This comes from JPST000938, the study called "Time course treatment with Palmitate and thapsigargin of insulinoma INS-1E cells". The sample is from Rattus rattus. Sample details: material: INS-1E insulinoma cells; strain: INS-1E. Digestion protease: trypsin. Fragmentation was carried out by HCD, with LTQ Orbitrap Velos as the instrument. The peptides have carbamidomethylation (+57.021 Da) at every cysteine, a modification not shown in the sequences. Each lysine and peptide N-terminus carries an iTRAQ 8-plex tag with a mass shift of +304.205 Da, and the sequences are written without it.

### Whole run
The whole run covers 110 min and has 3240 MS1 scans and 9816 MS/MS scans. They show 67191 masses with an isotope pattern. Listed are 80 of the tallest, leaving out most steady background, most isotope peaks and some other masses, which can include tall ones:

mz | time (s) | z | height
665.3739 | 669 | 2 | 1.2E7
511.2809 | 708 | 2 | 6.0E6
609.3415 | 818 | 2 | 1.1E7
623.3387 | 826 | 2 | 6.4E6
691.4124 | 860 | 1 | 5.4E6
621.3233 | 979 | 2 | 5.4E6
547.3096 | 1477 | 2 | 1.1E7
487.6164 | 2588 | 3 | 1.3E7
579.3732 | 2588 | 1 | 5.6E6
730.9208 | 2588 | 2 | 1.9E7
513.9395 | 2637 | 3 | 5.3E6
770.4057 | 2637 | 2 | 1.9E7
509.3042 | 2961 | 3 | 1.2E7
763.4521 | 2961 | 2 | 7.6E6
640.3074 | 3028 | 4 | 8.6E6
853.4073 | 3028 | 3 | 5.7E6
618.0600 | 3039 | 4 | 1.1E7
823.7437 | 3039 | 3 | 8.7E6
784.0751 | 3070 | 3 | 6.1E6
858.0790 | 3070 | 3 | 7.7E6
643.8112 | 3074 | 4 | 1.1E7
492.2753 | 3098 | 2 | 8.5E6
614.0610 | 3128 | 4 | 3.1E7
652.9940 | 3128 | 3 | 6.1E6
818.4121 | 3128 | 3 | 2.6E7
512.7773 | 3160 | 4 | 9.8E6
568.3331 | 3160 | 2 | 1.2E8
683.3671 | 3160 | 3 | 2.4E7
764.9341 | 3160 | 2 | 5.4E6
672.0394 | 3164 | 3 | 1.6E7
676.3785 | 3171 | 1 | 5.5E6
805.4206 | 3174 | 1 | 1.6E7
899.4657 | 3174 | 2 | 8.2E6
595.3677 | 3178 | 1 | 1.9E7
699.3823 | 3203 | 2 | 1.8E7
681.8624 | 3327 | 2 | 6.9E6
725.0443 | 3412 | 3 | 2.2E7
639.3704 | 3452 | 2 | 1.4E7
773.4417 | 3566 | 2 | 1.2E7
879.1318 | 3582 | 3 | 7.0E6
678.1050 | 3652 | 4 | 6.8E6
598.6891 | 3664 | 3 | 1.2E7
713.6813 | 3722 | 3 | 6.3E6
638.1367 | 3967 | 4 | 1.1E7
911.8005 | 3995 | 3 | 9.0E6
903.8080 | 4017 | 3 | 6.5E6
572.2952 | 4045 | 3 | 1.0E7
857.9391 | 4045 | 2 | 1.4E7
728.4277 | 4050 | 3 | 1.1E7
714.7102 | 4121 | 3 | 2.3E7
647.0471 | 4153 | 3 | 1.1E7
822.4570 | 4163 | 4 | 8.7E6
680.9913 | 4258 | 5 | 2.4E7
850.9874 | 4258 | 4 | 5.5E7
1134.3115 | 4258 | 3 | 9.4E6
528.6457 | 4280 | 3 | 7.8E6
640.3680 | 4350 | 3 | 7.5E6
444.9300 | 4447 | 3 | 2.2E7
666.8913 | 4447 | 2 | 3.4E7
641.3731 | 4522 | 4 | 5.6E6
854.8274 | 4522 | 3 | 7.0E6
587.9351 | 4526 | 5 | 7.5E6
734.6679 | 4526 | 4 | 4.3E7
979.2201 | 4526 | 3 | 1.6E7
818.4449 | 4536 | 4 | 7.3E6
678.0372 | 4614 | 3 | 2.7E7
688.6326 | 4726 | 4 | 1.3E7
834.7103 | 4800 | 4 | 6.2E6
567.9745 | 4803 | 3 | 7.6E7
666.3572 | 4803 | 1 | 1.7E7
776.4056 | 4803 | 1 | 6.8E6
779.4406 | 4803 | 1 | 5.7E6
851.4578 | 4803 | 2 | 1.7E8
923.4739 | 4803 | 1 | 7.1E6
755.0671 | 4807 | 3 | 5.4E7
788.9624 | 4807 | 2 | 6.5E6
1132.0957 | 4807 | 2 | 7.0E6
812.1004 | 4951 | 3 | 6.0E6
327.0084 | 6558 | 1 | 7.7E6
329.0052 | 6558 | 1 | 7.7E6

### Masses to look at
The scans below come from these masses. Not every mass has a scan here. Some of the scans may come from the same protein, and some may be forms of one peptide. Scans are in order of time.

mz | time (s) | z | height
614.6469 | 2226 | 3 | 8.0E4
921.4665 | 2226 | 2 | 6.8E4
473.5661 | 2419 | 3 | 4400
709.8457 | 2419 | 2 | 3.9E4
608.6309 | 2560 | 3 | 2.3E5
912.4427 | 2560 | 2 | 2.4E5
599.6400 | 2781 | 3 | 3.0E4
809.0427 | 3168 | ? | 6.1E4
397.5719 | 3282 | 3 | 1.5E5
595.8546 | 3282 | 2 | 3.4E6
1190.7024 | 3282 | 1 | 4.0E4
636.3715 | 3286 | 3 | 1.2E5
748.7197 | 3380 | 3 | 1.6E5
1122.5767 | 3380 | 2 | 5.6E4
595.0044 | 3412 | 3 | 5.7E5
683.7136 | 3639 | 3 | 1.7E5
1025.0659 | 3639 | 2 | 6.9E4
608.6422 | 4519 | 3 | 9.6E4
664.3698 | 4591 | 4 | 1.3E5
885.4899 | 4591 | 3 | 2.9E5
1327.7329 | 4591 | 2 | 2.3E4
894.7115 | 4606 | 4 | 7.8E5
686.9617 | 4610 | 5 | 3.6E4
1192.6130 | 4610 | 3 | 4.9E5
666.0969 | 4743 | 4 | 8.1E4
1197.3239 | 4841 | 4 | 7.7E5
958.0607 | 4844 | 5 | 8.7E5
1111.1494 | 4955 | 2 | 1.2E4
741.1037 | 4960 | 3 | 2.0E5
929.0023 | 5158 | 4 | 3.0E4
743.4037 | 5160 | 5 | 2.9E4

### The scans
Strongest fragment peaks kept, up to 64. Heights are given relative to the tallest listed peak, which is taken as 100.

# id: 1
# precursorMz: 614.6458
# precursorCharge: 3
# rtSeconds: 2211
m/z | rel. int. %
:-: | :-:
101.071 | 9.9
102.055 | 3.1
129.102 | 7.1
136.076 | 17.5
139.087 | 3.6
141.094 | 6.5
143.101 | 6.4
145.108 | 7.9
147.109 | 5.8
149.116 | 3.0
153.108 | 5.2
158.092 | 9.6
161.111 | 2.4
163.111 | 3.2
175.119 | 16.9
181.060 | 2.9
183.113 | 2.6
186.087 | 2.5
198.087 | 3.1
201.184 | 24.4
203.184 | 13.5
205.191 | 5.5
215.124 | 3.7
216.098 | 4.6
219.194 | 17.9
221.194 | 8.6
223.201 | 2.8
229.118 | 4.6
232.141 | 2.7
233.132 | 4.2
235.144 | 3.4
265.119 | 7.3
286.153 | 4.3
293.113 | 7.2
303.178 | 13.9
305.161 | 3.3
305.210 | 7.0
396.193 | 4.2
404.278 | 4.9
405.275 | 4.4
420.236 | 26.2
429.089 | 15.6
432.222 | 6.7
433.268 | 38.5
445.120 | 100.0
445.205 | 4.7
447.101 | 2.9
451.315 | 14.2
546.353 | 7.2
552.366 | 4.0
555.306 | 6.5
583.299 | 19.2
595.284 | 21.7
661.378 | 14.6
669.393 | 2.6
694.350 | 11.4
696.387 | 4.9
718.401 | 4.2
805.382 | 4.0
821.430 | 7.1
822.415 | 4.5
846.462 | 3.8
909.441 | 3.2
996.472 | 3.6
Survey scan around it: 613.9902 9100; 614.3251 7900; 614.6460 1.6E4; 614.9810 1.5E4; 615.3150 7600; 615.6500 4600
Top hit: QLDGQSSQVYEAGR (0.99)
Assignments: 101.071 -> imm Q; 102.055 -> imm E; 136.076 -> imm Y; 158.092 -> y1-NH3; 175.119 -> y1; 232.141 -> y2; 286.153 -> y3-NH3; 303.178 -> y3; 305.210 -> tag ion; 405.275 -> a1; 432.222 -> y4; 433.268 -> b1; 546.353 -> b2; 595.284 -> y5; 661.378 -> b3; 694.350 -> y6; 718.401 -> b4; 805.382 -> y7-NH3; 822.415 -> y7; 846.462 -> b5; 909.441 -> y8; 996.472 -> y9

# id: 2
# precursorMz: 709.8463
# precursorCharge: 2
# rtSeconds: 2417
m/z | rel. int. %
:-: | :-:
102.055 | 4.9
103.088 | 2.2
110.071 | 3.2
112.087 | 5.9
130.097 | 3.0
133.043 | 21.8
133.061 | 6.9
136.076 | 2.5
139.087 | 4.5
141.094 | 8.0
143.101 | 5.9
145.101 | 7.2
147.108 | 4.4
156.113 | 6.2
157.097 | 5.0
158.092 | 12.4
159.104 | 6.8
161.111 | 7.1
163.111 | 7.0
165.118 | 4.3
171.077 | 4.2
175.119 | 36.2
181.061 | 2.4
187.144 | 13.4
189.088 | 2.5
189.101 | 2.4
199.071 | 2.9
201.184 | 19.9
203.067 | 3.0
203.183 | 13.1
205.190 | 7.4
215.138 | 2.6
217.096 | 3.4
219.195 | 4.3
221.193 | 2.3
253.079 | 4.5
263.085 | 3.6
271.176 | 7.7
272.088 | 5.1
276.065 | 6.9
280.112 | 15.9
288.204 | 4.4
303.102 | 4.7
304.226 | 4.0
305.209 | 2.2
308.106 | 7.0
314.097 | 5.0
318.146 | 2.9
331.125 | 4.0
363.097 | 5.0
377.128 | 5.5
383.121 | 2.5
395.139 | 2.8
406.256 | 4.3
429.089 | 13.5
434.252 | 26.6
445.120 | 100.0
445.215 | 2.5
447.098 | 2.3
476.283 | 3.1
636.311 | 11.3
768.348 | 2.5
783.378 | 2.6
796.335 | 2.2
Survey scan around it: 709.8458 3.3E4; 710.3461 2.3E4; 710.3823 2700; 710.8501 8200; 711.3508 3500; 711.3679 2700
Top hit: ESDCFSTIR (0.99)
Assignments: 102.055 -> imm E; 112.087 -> imm R-NH3; 133.043 -> imm C(cam); 158.092 -> y1-NH3; 175.119 -> y1; 271.176 -> y2-NH3; 288.204 -> y2; 305.209 -> tag ion; 363.097 -> int SDC; 377.128 -> int CFS-H2O; 395.139 -> int CFS; 406.256 -> a1; 434.252 -> b1; 476.283 -> y4; 636.311 -> b3; 768.348 -> a4; 783.378 -> y6; 796.335 -> b4

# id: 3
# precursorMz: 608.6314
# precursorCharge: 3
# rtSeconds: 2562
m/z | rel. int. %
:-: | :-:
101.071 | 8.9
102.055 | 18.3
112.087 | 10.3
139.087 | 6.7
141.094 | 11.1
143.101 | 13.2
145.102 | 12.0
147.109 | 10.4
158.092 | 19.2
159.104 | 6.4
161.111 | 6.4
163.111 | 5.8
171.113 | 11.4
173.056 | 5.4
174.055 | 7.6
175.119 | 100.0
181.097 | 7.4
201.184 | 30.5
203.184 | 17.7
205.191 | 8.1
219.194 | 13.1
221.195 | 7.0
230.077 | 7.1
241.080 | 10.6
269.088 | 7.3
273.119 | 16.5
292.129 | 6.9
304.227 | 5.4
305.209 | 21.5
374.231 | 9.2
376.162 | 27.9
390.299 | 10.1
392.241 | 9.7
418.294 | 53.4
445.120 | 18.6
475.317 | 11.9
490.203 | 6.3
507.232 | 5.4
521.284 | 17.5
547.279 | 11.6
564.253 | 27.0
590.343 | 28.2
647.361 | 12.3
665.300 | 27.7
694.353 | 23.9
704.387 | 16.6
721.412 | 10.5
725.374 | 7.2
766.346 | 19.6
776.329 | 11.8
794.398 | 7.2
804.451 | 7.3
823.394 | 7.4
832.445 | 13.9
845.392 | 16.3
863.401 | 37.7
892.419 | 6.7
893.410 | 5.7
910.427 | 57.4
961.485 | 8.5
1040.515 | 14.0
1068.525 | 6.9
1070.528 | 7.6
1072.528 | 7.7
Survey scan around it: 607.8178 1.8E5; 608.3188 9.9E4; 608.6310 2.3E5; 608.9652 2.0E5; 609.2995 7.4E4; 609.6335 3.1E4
Top hit: IGDGGQEPTTGNW[Dioxidation]R (0.90)
Assignments: 101.071 -> imm Q; 102.055 -> imm E; 112.087 -> imm R-NH3; 158.092 -> y1-NH3; 173.056 -> int GD; 175.119 -> y1; 230.077 -> int GDG; 273.119 -> int TGN; 305.209 -> tag ion; 376.162 -> y2-NH3; 390.299 -> a1; 418.294 -> b1; 475.317 -> b2; 490.203 -> y3-NH3; 507.232 -> y3; 564.253 -> y4; 590.343 -> b3; 647.361 -> b4; 665.300 -> y5; 704.387 -> b5; 766.346 -> y6; 804.451 -> a6; 832.445 -> b6; 845.392 -> y7-H2O; 863.401 -> y7; 961.485 -> b7

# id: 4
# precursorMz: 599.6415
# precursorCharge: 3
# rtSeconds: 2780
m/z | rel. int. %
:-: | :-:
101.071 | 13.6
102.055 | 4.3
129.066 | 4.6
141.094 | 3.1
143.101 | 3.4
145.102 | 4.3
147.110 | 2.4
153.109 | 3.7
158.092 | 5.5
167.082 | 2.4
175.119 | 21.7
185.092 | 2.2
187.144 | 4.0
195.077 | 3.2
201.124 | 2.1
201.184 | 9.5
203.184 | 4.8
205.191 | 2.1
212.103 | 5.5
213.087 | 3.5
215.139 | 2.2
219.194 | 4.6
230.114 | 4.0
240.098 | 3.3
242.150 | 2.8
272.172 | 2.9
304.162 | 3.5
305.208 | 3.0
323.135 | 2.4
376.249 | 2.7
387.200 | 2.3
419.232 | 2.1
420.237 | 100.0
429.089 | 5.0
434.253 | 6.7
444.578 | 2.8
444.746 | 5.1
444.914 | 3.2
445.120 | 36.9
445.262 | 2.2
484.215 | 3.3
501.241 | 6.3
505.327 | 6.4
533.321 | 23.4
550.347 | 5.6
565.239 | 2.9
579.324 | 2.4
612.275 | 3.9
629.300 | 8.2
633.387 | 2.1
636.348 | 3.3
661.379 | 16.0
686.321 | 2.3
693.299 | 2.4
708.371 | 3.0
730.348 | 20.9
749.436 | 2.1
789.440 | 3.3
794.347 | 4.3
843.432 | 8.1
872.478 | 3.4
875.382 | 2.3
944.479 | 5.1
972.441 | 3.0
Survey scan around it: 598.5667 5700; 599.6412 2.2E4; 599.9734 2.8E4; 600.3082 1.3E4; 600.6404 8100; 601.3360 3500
Top hit: DIQQTLTQNM[Oxidation]ER (0.99)
Assignments: 101.071 -> imm Q; 102.055 -> imm E; 158.092 -> y1-NH3; 175.119 -> y1; 187.144 -> int TL-CO; 212.103 -> int QT-H2O; 215.139 -> int TL; 230.114 -> int QT; 242.150 -> int IQ; 304.162 -> y2; 305.208 -> tag ion; 387.200 -> y3-CH4SO; 420.237 -> b1; 501.241 -> y4-CH4SO; 505.327 -> a2; 533.321 -> b2; 565.239 -> y4; 629.300 -> y5-CH4SO; 633.387 -> a3; 661.379 -> b3; 693.299 -> y5; 730.348 -> y6-CH4SO; 789.440 -> b4; 794.347 -> y6; 843.432 -> y7-CH4SO; 872.478 -> b5-H2O; 944.479 -> y8-CH4SO

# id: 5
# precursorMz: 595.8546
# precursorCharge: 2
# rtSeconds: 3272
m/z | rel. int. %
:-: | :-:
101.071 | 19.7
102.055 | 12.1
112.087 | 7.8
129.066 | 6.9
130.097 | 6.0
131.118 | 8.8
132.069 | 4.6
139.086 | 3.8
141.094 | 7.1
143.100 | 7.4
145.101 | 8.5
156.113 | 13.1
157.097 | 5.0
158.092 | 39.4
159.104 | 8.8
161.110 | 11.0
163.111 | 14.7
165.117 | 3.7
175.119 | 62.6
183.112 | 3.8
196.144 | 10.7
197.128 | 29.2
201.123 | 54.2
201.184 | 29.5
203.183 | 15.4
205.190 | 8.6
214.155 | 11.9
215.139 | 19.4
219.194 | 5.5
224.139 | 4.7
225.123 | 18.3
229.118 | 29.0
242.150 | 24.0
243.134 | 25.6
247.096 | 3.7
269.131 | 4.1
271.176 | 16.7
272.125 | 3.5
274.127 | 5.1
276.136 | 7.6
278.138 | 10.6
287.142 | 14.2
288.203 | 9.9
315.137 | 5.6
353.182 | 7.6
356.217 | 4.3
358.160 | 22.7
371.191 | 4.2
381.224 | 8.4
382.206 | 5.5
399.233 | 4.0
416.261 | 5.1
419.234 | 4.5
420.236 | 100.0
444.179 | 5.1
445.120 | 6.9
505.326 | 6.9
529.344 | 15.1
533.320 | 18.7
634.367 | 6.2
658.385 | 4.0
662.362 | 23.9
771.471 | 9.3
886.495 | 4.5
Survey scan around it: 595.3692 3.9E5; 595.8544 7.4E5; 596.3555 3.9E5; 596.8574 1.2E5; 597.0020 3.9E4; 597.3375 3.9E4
Top hit: DIELQIR (0.99)
Assignments: 101.071 -> imm Q; 102.055 -> imm E; 112.087 -> imm R-NH3; 158.092 -> y1-NH3; 175.119 -> y1; 271.176 -> y2-NH3; 288.203 -> y2; 353.182 -> int ELQ-H2O; 356.217 -> int IEL; 371.191 -> int ELQ; 399.233 -> y3-NH3; 416.261 -> y3; 420.236 -> b1; 505.326 -> a2; 529.344 -> y4; 533.320 -> b2; 634.367 -> a3; 658.385 -> y5; 662.362 -> b3; 771.471 -> y6

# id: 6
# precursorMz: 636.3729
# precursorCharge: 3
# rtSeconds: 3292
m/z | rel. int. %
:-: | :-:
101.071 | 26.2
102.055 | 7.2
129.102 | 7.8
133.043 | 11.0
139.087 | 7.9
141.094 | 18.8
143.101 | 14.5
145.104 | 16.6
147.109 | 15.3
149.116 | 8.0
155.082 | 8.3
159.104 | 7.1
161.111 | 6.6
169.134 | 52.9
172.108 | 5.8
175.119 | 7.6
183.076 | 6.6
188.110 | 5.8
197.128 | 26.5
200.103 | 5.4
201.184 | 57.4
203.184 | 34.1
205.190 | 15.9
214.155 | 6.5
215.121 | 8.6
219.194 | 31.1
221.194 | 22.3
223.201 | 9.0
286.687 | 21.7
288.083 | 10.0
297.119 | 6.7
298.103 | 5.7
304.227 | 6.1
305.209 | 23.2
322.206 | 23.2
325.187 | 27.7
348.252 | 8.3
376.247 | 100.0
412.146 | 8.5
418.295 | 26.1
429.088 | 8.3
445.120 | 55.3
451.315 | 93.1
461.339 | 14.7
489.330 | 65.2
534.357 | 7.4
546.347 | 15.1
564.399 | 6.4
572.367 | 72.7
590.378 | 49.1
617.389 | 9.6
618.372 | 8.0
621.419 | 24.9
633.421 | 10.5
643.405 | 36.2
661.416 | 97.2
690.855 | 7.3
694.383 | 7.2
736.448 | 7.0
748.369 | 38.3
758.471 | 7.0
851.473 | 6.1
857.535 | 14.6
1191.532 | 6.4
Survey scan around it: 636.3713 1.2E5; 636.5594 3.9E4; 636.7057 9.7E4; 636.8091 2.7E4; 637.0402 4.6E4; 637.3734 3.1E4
Top hit: ALTAPVQADN[Deamidated]GIK (0.90)
Assignments: 101.071 -> imm Q; 169.134 -> int PV-CO; 172.108 -> int QA-CO; 197.128 -> int PV; 200.103 -> int QA; 288.083 -> int DN[Deamidated]G; 305.209 -> tag ion; 325.187 -> int PVQ; 348.252 -> a1; 376.247 -> b1; 451.315 -> y1; 461.339 -> a2; 489.330 -> b2; 564.399 -> y2; 572.367 -> b3-H2O; 590.378 -> b3; 621.419 -> y3; 633.421 -> a4; 643.405 -> b4-H2O; 661.416 -> b4; 736.448 -> y4; 758.471 -> b5; 851.473 -> y5; 857.535 -> b6

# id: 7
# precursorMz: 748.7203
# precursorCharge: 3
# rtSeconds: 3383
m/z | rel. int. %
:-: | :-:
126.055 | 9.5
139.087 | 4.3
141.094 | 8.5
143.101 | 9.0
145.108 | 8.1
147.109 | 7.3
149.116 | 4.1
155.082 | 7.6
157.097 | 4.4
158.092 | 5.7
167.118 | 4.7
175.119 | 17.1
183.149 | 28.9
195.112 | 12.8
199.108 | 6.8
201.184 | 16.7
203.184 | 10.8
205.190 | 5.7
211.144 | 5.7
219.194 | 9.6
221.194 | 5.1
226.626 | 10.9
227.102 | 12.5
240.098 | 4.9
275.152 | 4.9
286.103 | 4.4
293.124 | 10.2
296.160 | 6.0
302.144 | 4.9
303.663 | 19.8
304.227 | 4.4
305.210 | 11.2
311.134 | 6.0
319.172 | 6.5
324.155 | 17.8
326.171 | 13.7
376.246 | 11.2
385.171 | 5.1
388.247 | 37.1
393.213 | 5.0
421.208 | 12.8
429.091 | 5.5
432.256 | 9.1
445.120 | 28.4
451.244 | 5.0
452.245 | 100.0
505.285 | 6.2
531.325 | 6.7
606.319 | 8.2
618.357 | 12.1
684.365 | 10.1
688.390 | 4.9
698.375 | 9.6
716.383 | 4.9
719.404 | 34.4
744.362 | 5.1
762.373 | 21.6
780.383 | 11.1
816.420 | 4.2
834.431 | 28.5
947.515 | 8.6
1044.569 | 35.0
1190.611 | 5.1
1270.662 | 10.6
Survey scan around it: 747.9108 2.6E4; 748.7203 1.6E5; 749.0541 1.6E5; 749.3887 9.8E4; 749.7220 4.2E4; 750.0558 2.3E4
Top hit: M[Oxidation]PGSSPPPEPIDTSVISGR (0.99)
Assignments: 155.082 -> int PG; 158.092 -> y1-NH3; 167.118 -> int PP-CO; 175.119 -> y1; 183.149 -> int PI-CO; 195.112 -> int PP; 199.108 -> int PE-CO; 211.144 -> int PI; 227.102 -> int PE; 302.144 -> y3-NH3; 305.210 -> tag ion; 319.172 -> y3; 324.155 -> int PPE; 326.171 -> int PID; 421.208 -> int PPPE; 432.256 -> y4; 452.245 -> b1; 531.325 -> y5; 606.319 -> b3; 618.357 -> y6; 684.365 -> y13++; 716.383 -> b5-CH4SO; 719.404 -> y7; 762.373 -> b5-H2O; 780.383 -> b5; 816.420 -> y8-H2O; 834.431 -> y8; 947.515 -> y9; 1044.569 -> y10; 1270.662 -> y12

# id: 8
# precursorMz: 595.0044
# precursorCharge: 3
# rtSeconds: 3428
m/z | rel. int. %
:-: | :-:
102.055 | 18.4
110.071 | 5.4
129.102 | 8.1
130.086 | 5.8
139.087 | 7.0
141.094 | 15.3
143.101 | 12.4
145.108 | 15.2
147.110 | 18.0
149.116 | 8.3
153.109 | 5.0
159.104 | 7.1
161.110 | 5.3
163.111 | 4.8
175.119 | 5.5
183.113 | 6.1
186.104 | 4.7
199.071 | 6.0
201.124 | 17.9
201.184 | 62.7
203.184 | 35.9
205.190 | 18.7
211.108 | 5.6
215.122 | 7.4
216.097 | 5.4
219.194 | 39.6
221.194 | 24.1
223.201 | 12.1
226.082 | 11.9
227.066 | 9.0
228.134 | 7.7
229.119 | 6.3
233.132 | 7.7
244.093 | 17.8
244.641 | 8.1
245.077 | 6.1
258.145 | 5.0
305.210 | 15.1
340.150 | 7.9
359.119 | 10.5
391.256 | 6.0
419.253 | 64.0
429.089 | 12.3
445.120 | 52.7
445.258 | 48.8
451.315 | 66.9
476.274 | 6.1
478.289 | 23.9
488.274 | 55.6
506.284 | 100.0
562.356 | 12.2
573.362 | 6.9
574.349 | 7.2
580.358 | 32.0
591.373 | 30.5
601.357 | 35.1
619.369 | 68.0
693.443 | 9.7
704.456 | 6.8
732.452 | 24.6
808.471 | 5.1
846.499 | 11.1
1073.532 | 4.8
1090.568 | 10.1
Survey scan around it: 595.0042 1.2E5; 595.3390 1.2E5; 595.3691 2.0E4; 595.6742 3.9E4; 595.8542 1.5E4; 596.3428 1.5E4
Top hit: NSLLNEDLEK (0.99)
Assignments: 102.055 -> imm E; 183.113 -> int SL-H2O; 201.124 -> int SL; 216.097 -> int NE-CO; 226.082 -> int NE-H2O; 227.066 -> int ED-H2O; 228.134 -> int LN; 229.119 -> int DL; 244.093 -> int NE; 245.077 -> int ED; 305.210 -> tag ion; 359.119 -> int NED; 391.256 -> a1; 419.253 -> b1; 451.315 -> y1; 478.289 -> a2; 488.274 -> b2-H2O; 506.284 -> b2; 562.356 -> y2-H2O; 580.358 -> y2; 591.373 -> a3; 601.357 -> b3-H2O; 619.369 -> b3; 693.443 -> y3; 704.456 -> a4; 732.452 -> b4; 808.471 -> y4; 846.499 -> b5; 1073.532 -> b7-NH3; 1090.568 -> b7

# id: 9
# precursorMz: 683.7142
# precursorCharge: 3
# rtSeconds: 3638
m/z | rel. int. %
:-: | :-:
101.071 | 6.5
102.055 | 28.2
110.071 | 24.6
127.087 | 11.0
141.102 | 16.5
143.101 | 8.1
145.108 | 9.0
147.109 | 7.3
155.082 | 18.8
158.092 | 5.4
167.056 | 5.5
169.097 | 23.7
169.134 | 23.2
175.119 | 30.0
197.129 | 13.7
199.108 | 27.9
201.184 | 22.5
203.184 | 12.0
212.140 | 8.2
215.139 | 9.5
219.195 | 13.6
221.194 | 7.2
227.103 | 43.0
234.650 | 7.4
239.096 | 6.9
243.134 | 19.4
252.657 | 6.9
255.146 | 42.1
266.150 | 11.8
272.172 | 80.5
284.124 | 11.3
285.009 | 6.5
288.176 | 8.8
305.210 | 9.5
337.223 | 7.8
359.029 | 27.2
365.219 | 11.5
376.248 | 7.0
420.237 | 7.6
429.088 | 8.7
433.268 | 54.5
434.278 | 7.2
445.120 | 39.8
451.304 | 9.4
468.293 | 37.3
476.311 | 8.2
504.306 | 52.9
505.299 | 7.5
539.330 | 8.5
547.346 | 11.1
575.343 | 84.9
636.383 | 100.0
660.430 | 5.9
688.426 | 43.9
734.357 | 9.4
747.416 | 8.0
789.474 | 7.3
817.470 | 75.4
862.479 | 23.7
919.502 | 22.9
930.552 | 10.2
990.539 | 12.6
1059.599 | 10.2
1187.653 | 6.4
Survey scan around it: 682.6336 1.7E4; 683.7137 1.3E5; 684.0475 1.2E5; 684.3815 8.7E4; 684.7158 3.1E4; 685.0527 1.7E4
Top hit: QAALELEAGPEPAPVPR (0.99)
Assignments: 101.071 -> imm Q; 102.055 -> imm E; 127.087 -> int GP-CO; 141.102 -> int PA-CO; 155.082 -> int GP; 158.092 -> y1-NH3; 169.097 -> int PA; 169.134 -> int PV-CO; 175.119 -> y1; 197.129 -> int PV; 199.108 -> int PE-CO; 215.139 -> int LE-CO; 227.103 -> int PE; 234.650 -> y4++; 243.134 -> int LE; 255.146 -> y2-NH3; 266.150 -> int PAP; 272.172 -> y2; 284.124 -> int GPE; 305.210 -> tag ion; 365.219 -> int PAPV; 433.268 -> b1; 434.278 -> b1 13C; 468.293 -> y4; 476.311 -> a2; 504.306 -> b2; 539.330 -> y5; 547.346 -> a3; 575.343 -> b3; 636.383 -> y6; 660.430 -> a4; 688.426 -> b4; 747.416 -> y7-H2O; 789.474 -> a5; 817.470 -> b5; 862.479 -> y8; 919.502 -> y9; 930.552 -> b6; 990.539 -> y10; 1059.599 -> b7; 1187.653 -> b9

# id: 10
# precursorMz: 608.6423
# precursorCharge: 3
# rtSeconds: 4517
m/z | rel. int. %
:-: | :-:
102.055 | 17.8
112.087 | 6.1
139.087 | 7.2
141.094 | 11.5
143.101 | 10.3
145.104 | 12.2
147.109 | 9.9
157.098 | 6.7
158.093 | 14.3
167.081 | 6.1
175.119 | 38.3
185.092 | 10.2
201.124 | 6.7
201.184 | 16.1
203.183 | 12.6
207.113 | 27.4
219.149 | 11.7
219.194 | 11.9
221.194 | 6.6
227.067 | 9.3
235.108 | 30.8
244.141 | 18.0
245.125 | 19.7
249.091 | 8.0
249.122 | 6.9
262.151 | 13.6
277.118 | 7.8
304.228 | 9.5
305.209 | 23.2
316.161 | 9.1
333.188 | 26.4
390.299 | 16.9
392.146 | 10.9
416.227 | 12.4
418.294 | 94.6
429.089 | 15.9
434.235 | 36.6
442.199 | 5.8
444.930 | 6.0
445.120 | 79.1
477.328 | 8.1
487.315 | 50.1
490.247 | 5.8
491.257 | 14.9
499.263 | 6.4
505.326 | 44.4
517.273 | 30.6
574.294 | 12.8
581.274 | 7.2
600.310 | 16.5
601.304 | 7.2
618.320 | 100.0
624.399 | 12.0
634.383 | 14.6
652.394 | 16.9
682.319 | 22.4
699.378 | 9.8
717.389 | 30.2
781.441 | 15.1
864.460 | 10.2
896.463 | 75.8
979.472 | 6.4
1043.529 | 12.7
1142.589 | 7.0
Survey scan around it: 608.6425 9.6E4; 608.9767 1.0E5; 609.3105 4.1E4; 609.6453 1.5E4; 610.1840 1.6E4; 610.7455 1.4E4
Top hit: LSFEDFVTM[Oxidation]TASR (0.99)
Assignments: 102.055 -> imm E; 112.087 -> imm R-NH3; 158.093 -> y1-NH3; 175.119 -> y1; 201.124 -> int VT; 207.113 -> int SF-CO; 235.108 -> int SF; 244.141 -> y2-H2O; 245.125 -> y2-NH3; 249.091 -> int TM[Oxidation]; 249.122 -> int FE-CO; 262.151 -> y2; 277.118 -> int FE; 305.209 -> tag ion; 316.161 -> y3-NH3; 333.188 -> y3; 390.299 -> a1; 392.146 -> int FED; 416.227 -> y4-H2O; 418.294 -> b1; 434.235 -> y4; 477.328 -> a2; 487.315 -> b2-H2O; 505.326 -> b2; 517.273 -> y5-CH4SO; 581.274 -> y5; 618.320 -> y6-CH4SO; 624.399 -> a3; 634.383 -> b3-H2O; 652.394 -> b3; 682.319 -> y6; 717.389 -> y7-CH4SO; 781.441 -> b4; 864.460 -> y8-CH4SO; 896.463 -> b5; 979.472 -> y9-CH4SO; 1043.529 -> b6; 1142.589 -> b7

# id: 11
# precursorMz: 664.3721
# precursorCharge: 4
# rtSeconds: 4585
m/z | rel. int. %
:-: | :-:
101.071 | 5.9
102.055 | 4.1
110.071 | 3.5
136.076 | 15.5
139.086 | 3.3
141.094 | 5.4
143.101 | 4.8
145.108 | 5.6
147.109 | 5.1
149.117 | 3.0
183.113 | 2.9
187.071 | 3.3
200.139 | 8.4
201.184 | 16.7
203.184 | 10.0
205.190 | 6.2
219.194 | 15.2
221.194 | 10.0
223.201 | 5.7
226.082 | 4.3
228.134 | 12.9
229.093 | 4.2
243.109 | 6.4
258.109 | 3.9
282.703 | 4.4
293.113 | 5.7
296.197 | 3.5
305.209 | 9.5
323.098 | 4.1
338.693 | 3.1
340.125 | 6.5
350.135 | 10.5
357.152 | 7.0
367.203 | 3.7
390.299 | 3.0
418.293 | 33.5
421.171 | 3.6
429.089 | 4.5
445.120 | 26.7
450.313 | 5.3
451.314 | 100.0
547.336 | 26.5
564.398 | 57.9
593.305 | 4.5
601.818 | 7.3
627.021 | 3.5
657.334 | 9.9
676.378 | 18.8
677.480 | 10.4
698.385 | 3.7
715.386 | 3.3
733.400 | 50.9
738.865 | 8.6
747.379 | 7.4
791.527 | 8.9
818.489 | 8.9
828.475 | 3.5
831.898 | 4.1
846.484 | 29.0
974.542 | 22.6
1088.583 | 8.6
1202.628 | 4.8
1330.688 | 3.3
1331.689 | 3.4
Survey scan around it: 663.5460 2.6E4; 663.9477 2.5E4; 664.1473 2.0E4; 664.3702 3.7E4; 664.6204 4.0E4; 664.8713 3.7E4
Top hit: LEEGLQNNQYEGALNLLK (0.99)
Assignments: 101.071 -> imm Q; 102.055 -> imm E; 136.076 -> imm Y; 187.071 -> int EG; 200.139 -> int LN-CO; 228.134 -> int LN; 229.093 -> int NN; 243.109 -> int QN; 258.109 -> int EGA; 282.703 -> y2++; 293.113 -> int YE; 305.209 -> tag ion; 350.135 -> int YEG; 357.152 -> int QNN; 390.299 -> a1; 418.293 -> b1; 421.171 -> int QYE; 451.314 -> y1; 547.336 -> b2; 564.398 -> y2; 676.378 -> b3; 677.480 -> y3; 715.386 -> b4-H2O; 733.400 -> b4; 791.527 -> y4; 818.489 -> a5; 828.475 -> b5-H2O; 846.484 -> b5; 974.542 -> b6; 1088.583 -> b7; 1202.628 -> b8; 1330.688 -> b9; 1331.689 -> b9 13C

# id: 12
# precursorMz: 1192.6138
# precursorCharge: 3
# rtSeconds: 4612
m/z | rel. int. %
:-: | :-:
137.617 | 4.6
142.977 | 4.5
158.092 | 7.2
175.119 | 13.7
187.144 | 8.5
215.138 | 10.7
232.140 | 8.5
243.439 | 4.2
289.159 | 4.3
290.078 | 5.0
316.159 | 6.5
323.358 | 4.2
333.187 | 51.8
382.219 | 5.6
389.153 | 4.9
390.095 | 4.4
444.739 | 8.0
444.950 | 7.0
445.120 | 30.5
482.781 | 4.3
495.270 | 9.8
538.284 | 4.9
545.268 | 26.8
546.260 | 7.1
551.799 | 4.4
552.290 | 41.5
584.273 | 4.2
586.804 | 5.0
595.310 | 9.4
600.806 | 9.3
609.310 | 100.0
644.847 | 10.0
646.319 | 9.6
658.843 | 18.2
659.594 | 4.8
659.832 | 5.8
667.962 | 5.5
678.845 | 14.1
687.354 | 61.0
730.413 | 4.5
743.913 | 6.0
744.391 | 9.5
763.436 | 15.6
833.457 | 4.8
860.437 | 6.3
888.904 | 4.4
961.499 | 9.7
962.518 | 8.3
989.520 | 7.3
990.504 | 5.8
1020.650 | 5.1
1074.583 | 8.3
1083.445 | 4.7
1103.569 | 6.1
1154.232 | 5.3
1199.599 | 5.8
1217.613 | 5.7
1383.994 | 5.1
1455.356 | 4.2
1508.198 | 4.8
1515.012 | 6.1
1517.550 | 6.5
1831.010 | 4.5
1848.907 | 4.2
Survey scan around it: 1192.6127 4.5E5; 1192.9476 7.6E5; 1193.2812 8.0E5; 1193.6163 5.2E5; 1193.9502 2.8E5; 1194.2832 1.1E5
Top hit: TRSNPENNVGLITLANDCEVLTTLTPDTGR (0.99)
Assignments: 158.092 -> y1-NH3; 175.119 -> y1; 187.144 -> int IT-CO; 215.138 -> int IT; 232.140 -> y2; 290.078 -> int CE; 316.159 -> y3-NH3; 333.187 -> y3; 382.219 -> b4++; 389.153 -> int CEV; 495.270 -> b6++; 545.268 -> y5; 552.290 -> b7++; 600.806 -> b8-NH3++; 609.310 -> b8++; 646.319 -> y6; 658.843 -> b9++; 678.845 -> b10-NH3++; 687.354 -> b10++; 763.436 -> b4; 860.437 -> y8; 961.499 -> y9; 962.518 -> y9 13C; 989.520 -> b6; 1074.583 -> y10; 1103.569 -> b7; 1199.599 -> b8-H2O; 1217.613 -> b8

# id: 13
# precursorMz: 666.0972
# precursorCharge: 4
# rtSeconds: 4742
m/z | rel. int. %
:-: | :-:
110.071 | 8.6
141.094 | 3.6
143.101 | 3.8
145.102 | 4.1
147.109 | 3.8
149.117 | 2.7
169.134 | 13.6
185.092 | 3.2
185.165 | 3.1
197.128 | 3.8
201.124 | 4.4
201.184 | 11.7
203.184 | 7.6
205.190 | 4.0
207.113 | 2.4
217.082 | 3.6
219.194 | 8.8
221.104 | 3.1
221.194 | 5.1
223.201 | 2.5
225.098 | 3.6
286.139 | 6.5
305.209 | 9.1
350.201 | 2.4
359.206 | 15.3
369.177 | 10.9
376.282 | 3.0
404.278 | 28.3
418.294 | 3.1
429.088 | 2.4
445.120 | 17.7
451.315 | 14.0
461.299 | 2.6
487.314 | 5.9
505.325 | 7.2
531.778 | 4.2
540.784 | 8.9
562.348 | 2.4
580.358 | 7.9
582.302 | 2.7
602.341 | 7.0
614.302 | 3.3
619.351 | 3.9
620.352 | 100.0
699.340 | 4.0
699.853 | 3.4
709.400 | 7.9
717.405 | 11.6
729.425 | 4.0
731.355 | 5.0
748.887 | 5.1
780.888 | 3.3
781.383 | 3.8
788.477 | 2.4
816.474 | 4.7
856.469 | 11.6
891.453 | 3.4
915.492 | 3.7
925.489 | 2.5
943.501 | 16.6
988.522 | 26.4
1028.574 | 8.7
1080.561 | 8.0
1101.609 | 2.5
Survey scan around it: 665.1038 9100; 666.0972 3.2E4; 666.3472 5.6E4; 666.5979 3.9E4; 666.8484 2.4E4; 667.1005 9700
Top hit: VTDPVGDIVSFM[Oxidation]HSFEEK (0.99)
Assignments: 110.071 -> imm H; 169.134 -> int PV-CO; 197.128 -> int PV; 217.082 -> int TD; 225.098 -> int HS; 286.139 -> int GDI; 305.209 -> tag ion; 369.177 -> int DPVG; 376.282 -> a1; 404.278 -> b1; 451.315 -> y1; 487.314 -> b2-H2O; 505.325 -> b2; 531.778 -> y6-H2O++; 540.784 -> y6++; 562.348 -> y2-H2O; 580.358 -> y2; 582.302 -> y7-CH4SO++; 602.341 -> b3-H2O; 614.302 -> y7++; 620.352 -> b3; 709.400 -> y3; 717.405 -> b4; 731.355 -> y9++; 748.887 -> y10-CH4SO++; 780.888 -> y10++; 781.383 -> y10++ 13C; 788.477 -> a5; 816.474 -> b5; 856.469 -> y4; 925.489 -> y5-H2O; 943.501 -> y5; 988.522 -> b7; 1080.561 -> y6; 1101.609 -> b8

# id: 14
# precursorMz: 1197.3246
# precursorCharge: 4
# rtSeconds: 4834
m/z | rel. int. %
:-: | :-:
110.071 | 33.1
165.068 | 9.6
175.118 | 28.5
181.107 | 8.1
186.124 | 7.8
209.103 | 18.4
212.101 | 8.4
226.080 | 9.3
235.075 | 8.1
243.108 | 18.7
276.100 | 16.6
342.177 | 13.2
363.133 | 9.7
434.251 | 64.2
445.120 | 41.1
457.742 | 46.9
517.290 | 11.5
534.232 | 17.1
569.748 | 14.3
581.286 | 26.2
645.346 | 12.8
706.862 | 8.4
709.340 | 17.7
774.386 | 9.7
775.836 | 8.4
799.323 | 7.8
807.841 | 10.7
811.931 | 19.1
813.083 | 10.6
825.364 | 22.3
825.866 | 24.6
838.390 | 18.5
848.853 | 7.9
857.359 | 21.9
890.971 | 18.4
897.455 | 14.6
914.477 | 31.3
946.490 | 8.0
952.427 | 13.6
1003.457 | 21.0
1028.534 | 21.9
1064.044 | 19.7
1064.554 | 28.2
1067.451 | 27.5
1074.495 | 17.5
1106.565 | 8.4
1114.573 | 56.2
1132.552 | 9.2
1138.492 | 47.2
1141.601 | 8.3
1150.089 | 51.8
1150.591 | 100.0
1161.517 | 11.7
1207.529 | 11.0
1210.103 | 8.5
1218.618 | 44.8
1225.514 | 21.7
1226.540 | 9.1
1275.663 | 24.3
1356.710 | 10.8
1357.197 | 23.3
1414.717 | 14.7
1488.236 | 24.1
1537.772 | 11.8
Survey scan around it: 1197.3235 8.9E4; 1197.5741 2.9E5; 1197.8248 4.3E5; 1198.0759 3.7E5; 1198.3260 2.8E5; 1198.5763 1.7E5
Top hit: EM[Oxidation]QENDASM[Oxidation]QNVVFDYLHATAFQGTPLAQAVEGPSENVRR (0.90)
Assignments: 110.071 -> imm H; 175.118 -> y1; 181.107 -> int HA-CO; 209.103 -> int HA; 235.075 -> int SM[Oxidation]; 243.108 -> int QN; 276.100 -> int M[Oxidation]Q; 342.177 -> int QNV; 363.133 -> int SM[Oxidation]Q; 434.251 -> b1; 457.742 -> y8++; 517.290 -> b2-CH4SO; 581.286 -> b2; 645.346 -> b3-CH4SO; 706.862 -> y13++; 709.340 -> b3; 774.386 -> b4-CH4SO; 811.931 -> y15++; 838.390 -> b4; 890.971 -> y17++; 897.455 -> y8-NH3; 914.477 -> y8; 946.490 -> y18-NH3++; 952.427 -> b5; 1003.457 -> b6-CH4SO; 1028.534 -> y19++; 1064.044 -> y20++; 1064.554 -> y20++ 13C; 1067.451 -> b6; 1074.495 -> b7-CH4SO; 1114.573 -> y21++; 1138.492 -> b7; 1150.089 -> y22++; 1150.591 -> y22++ 13C; 1161.517 -> b8-CH4SO; 1207.529 -> b8-H2O; 1210.103 -> y23-NH3++; 1218.618 -> y23++; 1225.514 -> b8; 1356.710 -> y25++; 1357.197 -> y25++ 13C

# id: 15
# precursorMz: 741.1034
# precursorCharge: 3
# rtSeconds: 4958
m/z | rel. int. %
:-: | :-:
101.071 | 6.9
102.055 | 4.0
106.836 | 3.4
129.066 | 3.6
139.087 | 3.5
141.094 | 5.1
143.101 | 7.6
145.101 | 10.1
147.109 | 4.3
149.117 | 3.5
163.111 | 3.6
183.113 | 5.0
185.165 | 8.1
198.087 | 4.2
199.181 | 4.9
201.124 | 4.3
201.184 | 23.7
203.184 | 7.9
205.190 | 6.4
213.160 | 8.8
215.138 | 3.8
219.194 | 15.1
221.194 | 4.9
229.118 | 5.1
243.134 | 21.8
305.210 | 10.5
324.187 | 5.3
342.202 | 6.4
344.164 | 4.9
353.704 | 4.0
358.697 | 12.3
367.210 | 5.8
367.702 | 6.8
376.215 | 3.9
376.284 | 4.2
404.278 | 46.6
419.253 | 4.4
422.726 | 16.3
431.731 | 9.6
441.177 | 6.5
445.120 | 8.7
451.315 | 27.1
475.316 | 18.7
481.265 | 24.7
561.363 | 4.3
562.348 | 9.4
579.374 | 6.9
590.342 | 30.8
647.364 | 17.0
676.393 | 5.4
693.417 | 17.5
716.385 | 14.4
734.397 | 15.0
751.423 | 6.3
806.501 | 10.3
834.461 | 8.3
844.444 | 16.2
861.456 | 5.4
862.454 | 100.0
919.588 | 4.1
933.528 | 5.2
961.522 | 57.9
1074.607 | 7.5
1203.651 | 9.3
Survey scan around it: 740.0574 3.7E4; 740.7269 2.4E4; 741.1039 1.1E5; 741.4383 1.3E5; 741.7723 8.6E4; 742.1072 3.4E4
Top hit: VADGSQVLEVLLNQK (0.99)
Assignments: 101.071 -> imm Q; 102.055 -> imm E; 185.165 -> int VL-CO; 201.124 -> int EV-CO; 213.160 -> int VL; 215.138 -> int LE-CO; 229.118 -> int EV; 243.134 -> int LE; 305.210 -> tag ion; 324.187 -> int VLE-H2O; 342.202 -> int VLE; 376.284 -> a1; 404.278 -> b1; 451.315 -> y1; 475.316 -> b2; 561.363 -> y2-H2O; 562.348 -> a3; 579.374 -> y2; 590.342 -> b3; 647.364 -> b4; 676.393 -> y3-NH3; 693.417 -> y3; 716.385 -> b5-H2O; 734.397 -> b5; 806.501 -> y4; 834.461 -> a6; 844.444 -> b6-H2O; 862.454 -> b6; 919.588 -> y5; 933.528 -> a7; 961.522 -> b7; 1074.607 -> b8; 1203.651 -> b9

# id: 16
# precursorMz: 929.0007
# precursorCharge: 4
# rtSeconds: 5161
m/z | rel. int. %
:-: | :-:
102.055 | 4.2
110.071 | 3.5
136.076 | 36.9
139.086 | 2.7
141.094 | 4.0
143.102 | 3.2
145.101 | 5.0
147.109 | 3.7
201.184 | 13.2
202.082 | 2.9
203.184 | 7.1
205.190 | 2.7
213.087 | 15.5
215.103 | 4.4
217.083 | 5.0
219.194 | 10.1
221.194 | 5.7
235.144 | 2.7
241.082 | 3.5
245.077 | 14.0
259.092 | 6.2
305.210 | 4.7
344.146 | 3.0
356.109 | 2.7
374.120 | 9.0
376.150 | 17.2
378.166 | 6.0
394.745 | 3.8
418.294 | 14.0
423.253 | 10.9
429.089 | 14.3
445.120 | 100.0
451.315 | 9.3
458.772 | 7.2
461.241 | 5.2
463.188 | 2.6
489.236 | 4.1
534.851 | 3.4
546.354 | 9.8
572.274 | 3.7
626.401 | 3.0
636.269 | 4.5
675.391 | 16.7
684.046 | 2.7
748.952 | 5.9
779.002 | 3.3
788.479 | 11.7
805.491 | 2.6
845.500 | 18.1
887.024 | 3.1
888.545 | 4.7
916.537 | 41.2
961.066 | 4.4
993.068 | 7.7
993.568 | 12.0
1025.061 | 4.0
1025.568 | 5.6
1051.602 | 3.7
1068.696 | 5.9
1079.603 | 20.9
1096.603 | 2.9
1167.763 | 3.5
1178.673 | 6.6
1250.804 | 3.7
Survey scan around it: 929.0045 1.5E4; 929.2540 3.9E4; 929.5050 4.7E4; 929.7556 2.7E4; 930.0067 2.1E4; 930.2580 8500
Top hit: LQELGAYVDEELPDYIM[Oxidation]VM[Oxidation]VANKK (0.99)
Assignments: 102.055 -> imm E; 136.076 -> imm Y; 305.210 -> tag ion; 344.146 -> int VDE; 356.109 -> int DEE-H2O; 374.120 -> int DEE; 376.150 -> int PDY; 378.166 -> int YVD; 418.294 -> b1; 451.315 -> y1; 489.236 -> int LPDY; 534.851 -> y4++; 546.354 -> b2; 636.269 -> int PDYIM[Oxidation]; 675.391 -> b3; 788.479 -> b4; 845.500 -> b5; 888.545 -> a6; 916.537 -> b6; 993.068 -> y12-CH4SO++; 993.568 -> y12-CH4SO++ 13C; 1025.061 -> y12++; 1025.568 -> y12++ 13C; 1051.602 -> a7; 1068.696 -> y4; 1079.603 -> b7; 1167.763 -> y5; 1178.673 -> b8; 1250.804 -> y6-CH4SO

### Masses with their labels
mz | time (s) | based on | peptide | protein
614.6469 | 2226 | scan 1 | QLDGQSSQVYEAGR | Zc3h14
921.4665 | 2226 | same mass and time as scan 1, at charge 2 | QLDGQSSQVYEAGR | Zc3h14
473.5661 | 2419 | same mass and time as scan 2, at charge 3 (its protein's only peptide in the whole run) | ESDCFSTIR | Bclaf3 (rests on one peptide)
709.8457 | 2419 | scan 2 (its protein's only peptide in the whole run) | ESDCFSTIR | Bclaf3 (rests on one peptide)
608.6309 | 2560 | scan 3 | IGDGGQEPTTGNW[Dioxidation]R | Dnm1l
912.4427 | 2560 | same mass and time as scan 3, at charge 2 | IGDGGQEPTTGNW[Dioxidation]R | Dnm1l
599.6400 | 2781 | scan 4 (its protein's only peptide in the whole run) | DIQQTLTQNM[Oxidation]ER | Xpo5 (rests on one peptide)
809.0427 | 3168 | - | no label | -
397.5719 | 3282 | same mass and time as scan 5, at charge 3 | DIELQIR | Dnm1l
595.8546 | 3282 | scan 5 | DIELQIR | Dnm1l
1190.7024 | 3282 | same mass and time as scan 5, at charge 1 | DIELQIR | Dnm1l
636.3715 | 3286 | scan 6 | ALTAPVQADN[Deamidated]GIK | Mki67
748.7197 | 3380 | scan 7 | M[Oxidation]PGSSPPPEPIDTSVISGR | Mki67
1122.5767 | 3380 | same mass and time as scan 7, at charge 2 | M[Oxidation]PGSSPPPEPIDTSVISGR | Mki67
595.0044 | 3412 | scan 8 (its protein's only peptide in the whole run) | NSLLNEDLEK | Pacsin1 (rests on one peptide)
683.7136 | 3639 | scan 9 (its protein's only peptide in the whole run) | QAALELEAGPEPAPVPR | Rnf135 (rests on one peptide)
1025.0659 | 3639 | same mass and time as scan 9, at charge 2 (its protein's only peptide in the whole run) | QAALELEAGPEPAPVPR | Rnf135 (rests on one peptide)
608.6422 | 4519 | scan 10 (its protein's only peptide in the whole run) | LSFEDFVTM[Oxidation]TASR | Pef1 (rests on one peptide)
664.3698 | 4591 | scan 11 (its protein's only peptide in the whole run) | LEEGLQNNQYEGALNLLK | Wdr36 (rests on one peptide)
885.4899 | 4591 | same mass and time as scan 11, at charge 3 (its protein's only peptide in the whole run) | LEEGLQNNQYEGALNLLK | Wdr36 (rests on one peptide)
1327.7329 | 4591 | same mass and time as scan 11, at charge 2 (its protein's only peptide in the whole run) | LEEGLQNNQYEGALNLLK | Wdr36 (rests on one peptide)
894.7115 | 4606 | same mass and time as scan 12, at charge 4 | TRSNPENNVGLITLANDCEVLTTLTPDTGR | Psmd4
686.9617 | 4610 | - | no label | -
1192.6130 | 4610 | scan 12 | TRSNPENNVGLITLANDCEVLTTLTPDTGR | Psmd4
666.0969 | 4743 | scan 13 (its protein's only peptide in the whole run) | VTDPVGDIVSFM[Oxidation]HSFEEK | Faf2 (rests on one peptide)
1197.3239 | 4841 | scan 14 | EM[Oxidation]QENDASM[Oxidation]QNVVFDYLHATAFQGTPLAQAVEGPSENVRR | Uqcrc1
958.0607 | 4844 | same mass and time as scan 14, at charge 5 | EM[Oxidation]QENDASM[Oxidation]QNVVFDYLHATAFQGTPLAQAVEGPSENVRR | Uqcrc1
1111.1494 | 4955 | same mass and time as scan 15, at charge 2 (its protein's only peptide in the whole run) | VADGSQVLEVLLNQK | Susd2 (rests on one peptide)
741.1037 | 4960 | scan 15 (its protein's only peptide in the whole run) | VADGSQVLEVLLNQK | Susd2 (rests on one peptide)
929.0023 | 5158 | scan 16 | LQELGAYVDEELPDYIM[Oxidation]VM[Oxidation]VANKK | Zc3h14
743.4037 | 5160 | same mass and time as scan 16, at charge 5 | LQELGAYVDEELPDYIM[Oxidation]VM[Oxidation]VANKK | Zc3h14

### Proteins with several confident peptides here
- Scans 1 and 16: 2 peptides of Zinc finger CCCH domain-containing protein 14 (Zc3h14, Q7TMD5, Rattus norvegicus). These scans cover residues 19-42 and 246-259 of its 736 residues.
- Scans 3 and 5: 2 peptides of Dynamin-1-like protein (Dnm1l, O35303, Rattus norvegicus). These scans cover residues 174-180 and 596-609 of its 755 residues.
- Scans 6 and 7: 2 peptides of Marker of proliferation Ki-67 (Mki67, A0ABK0LEZ5, Rattus norvegicus). These scans cover residues 2001-2013 and 2233-2251 of its 2999 residues.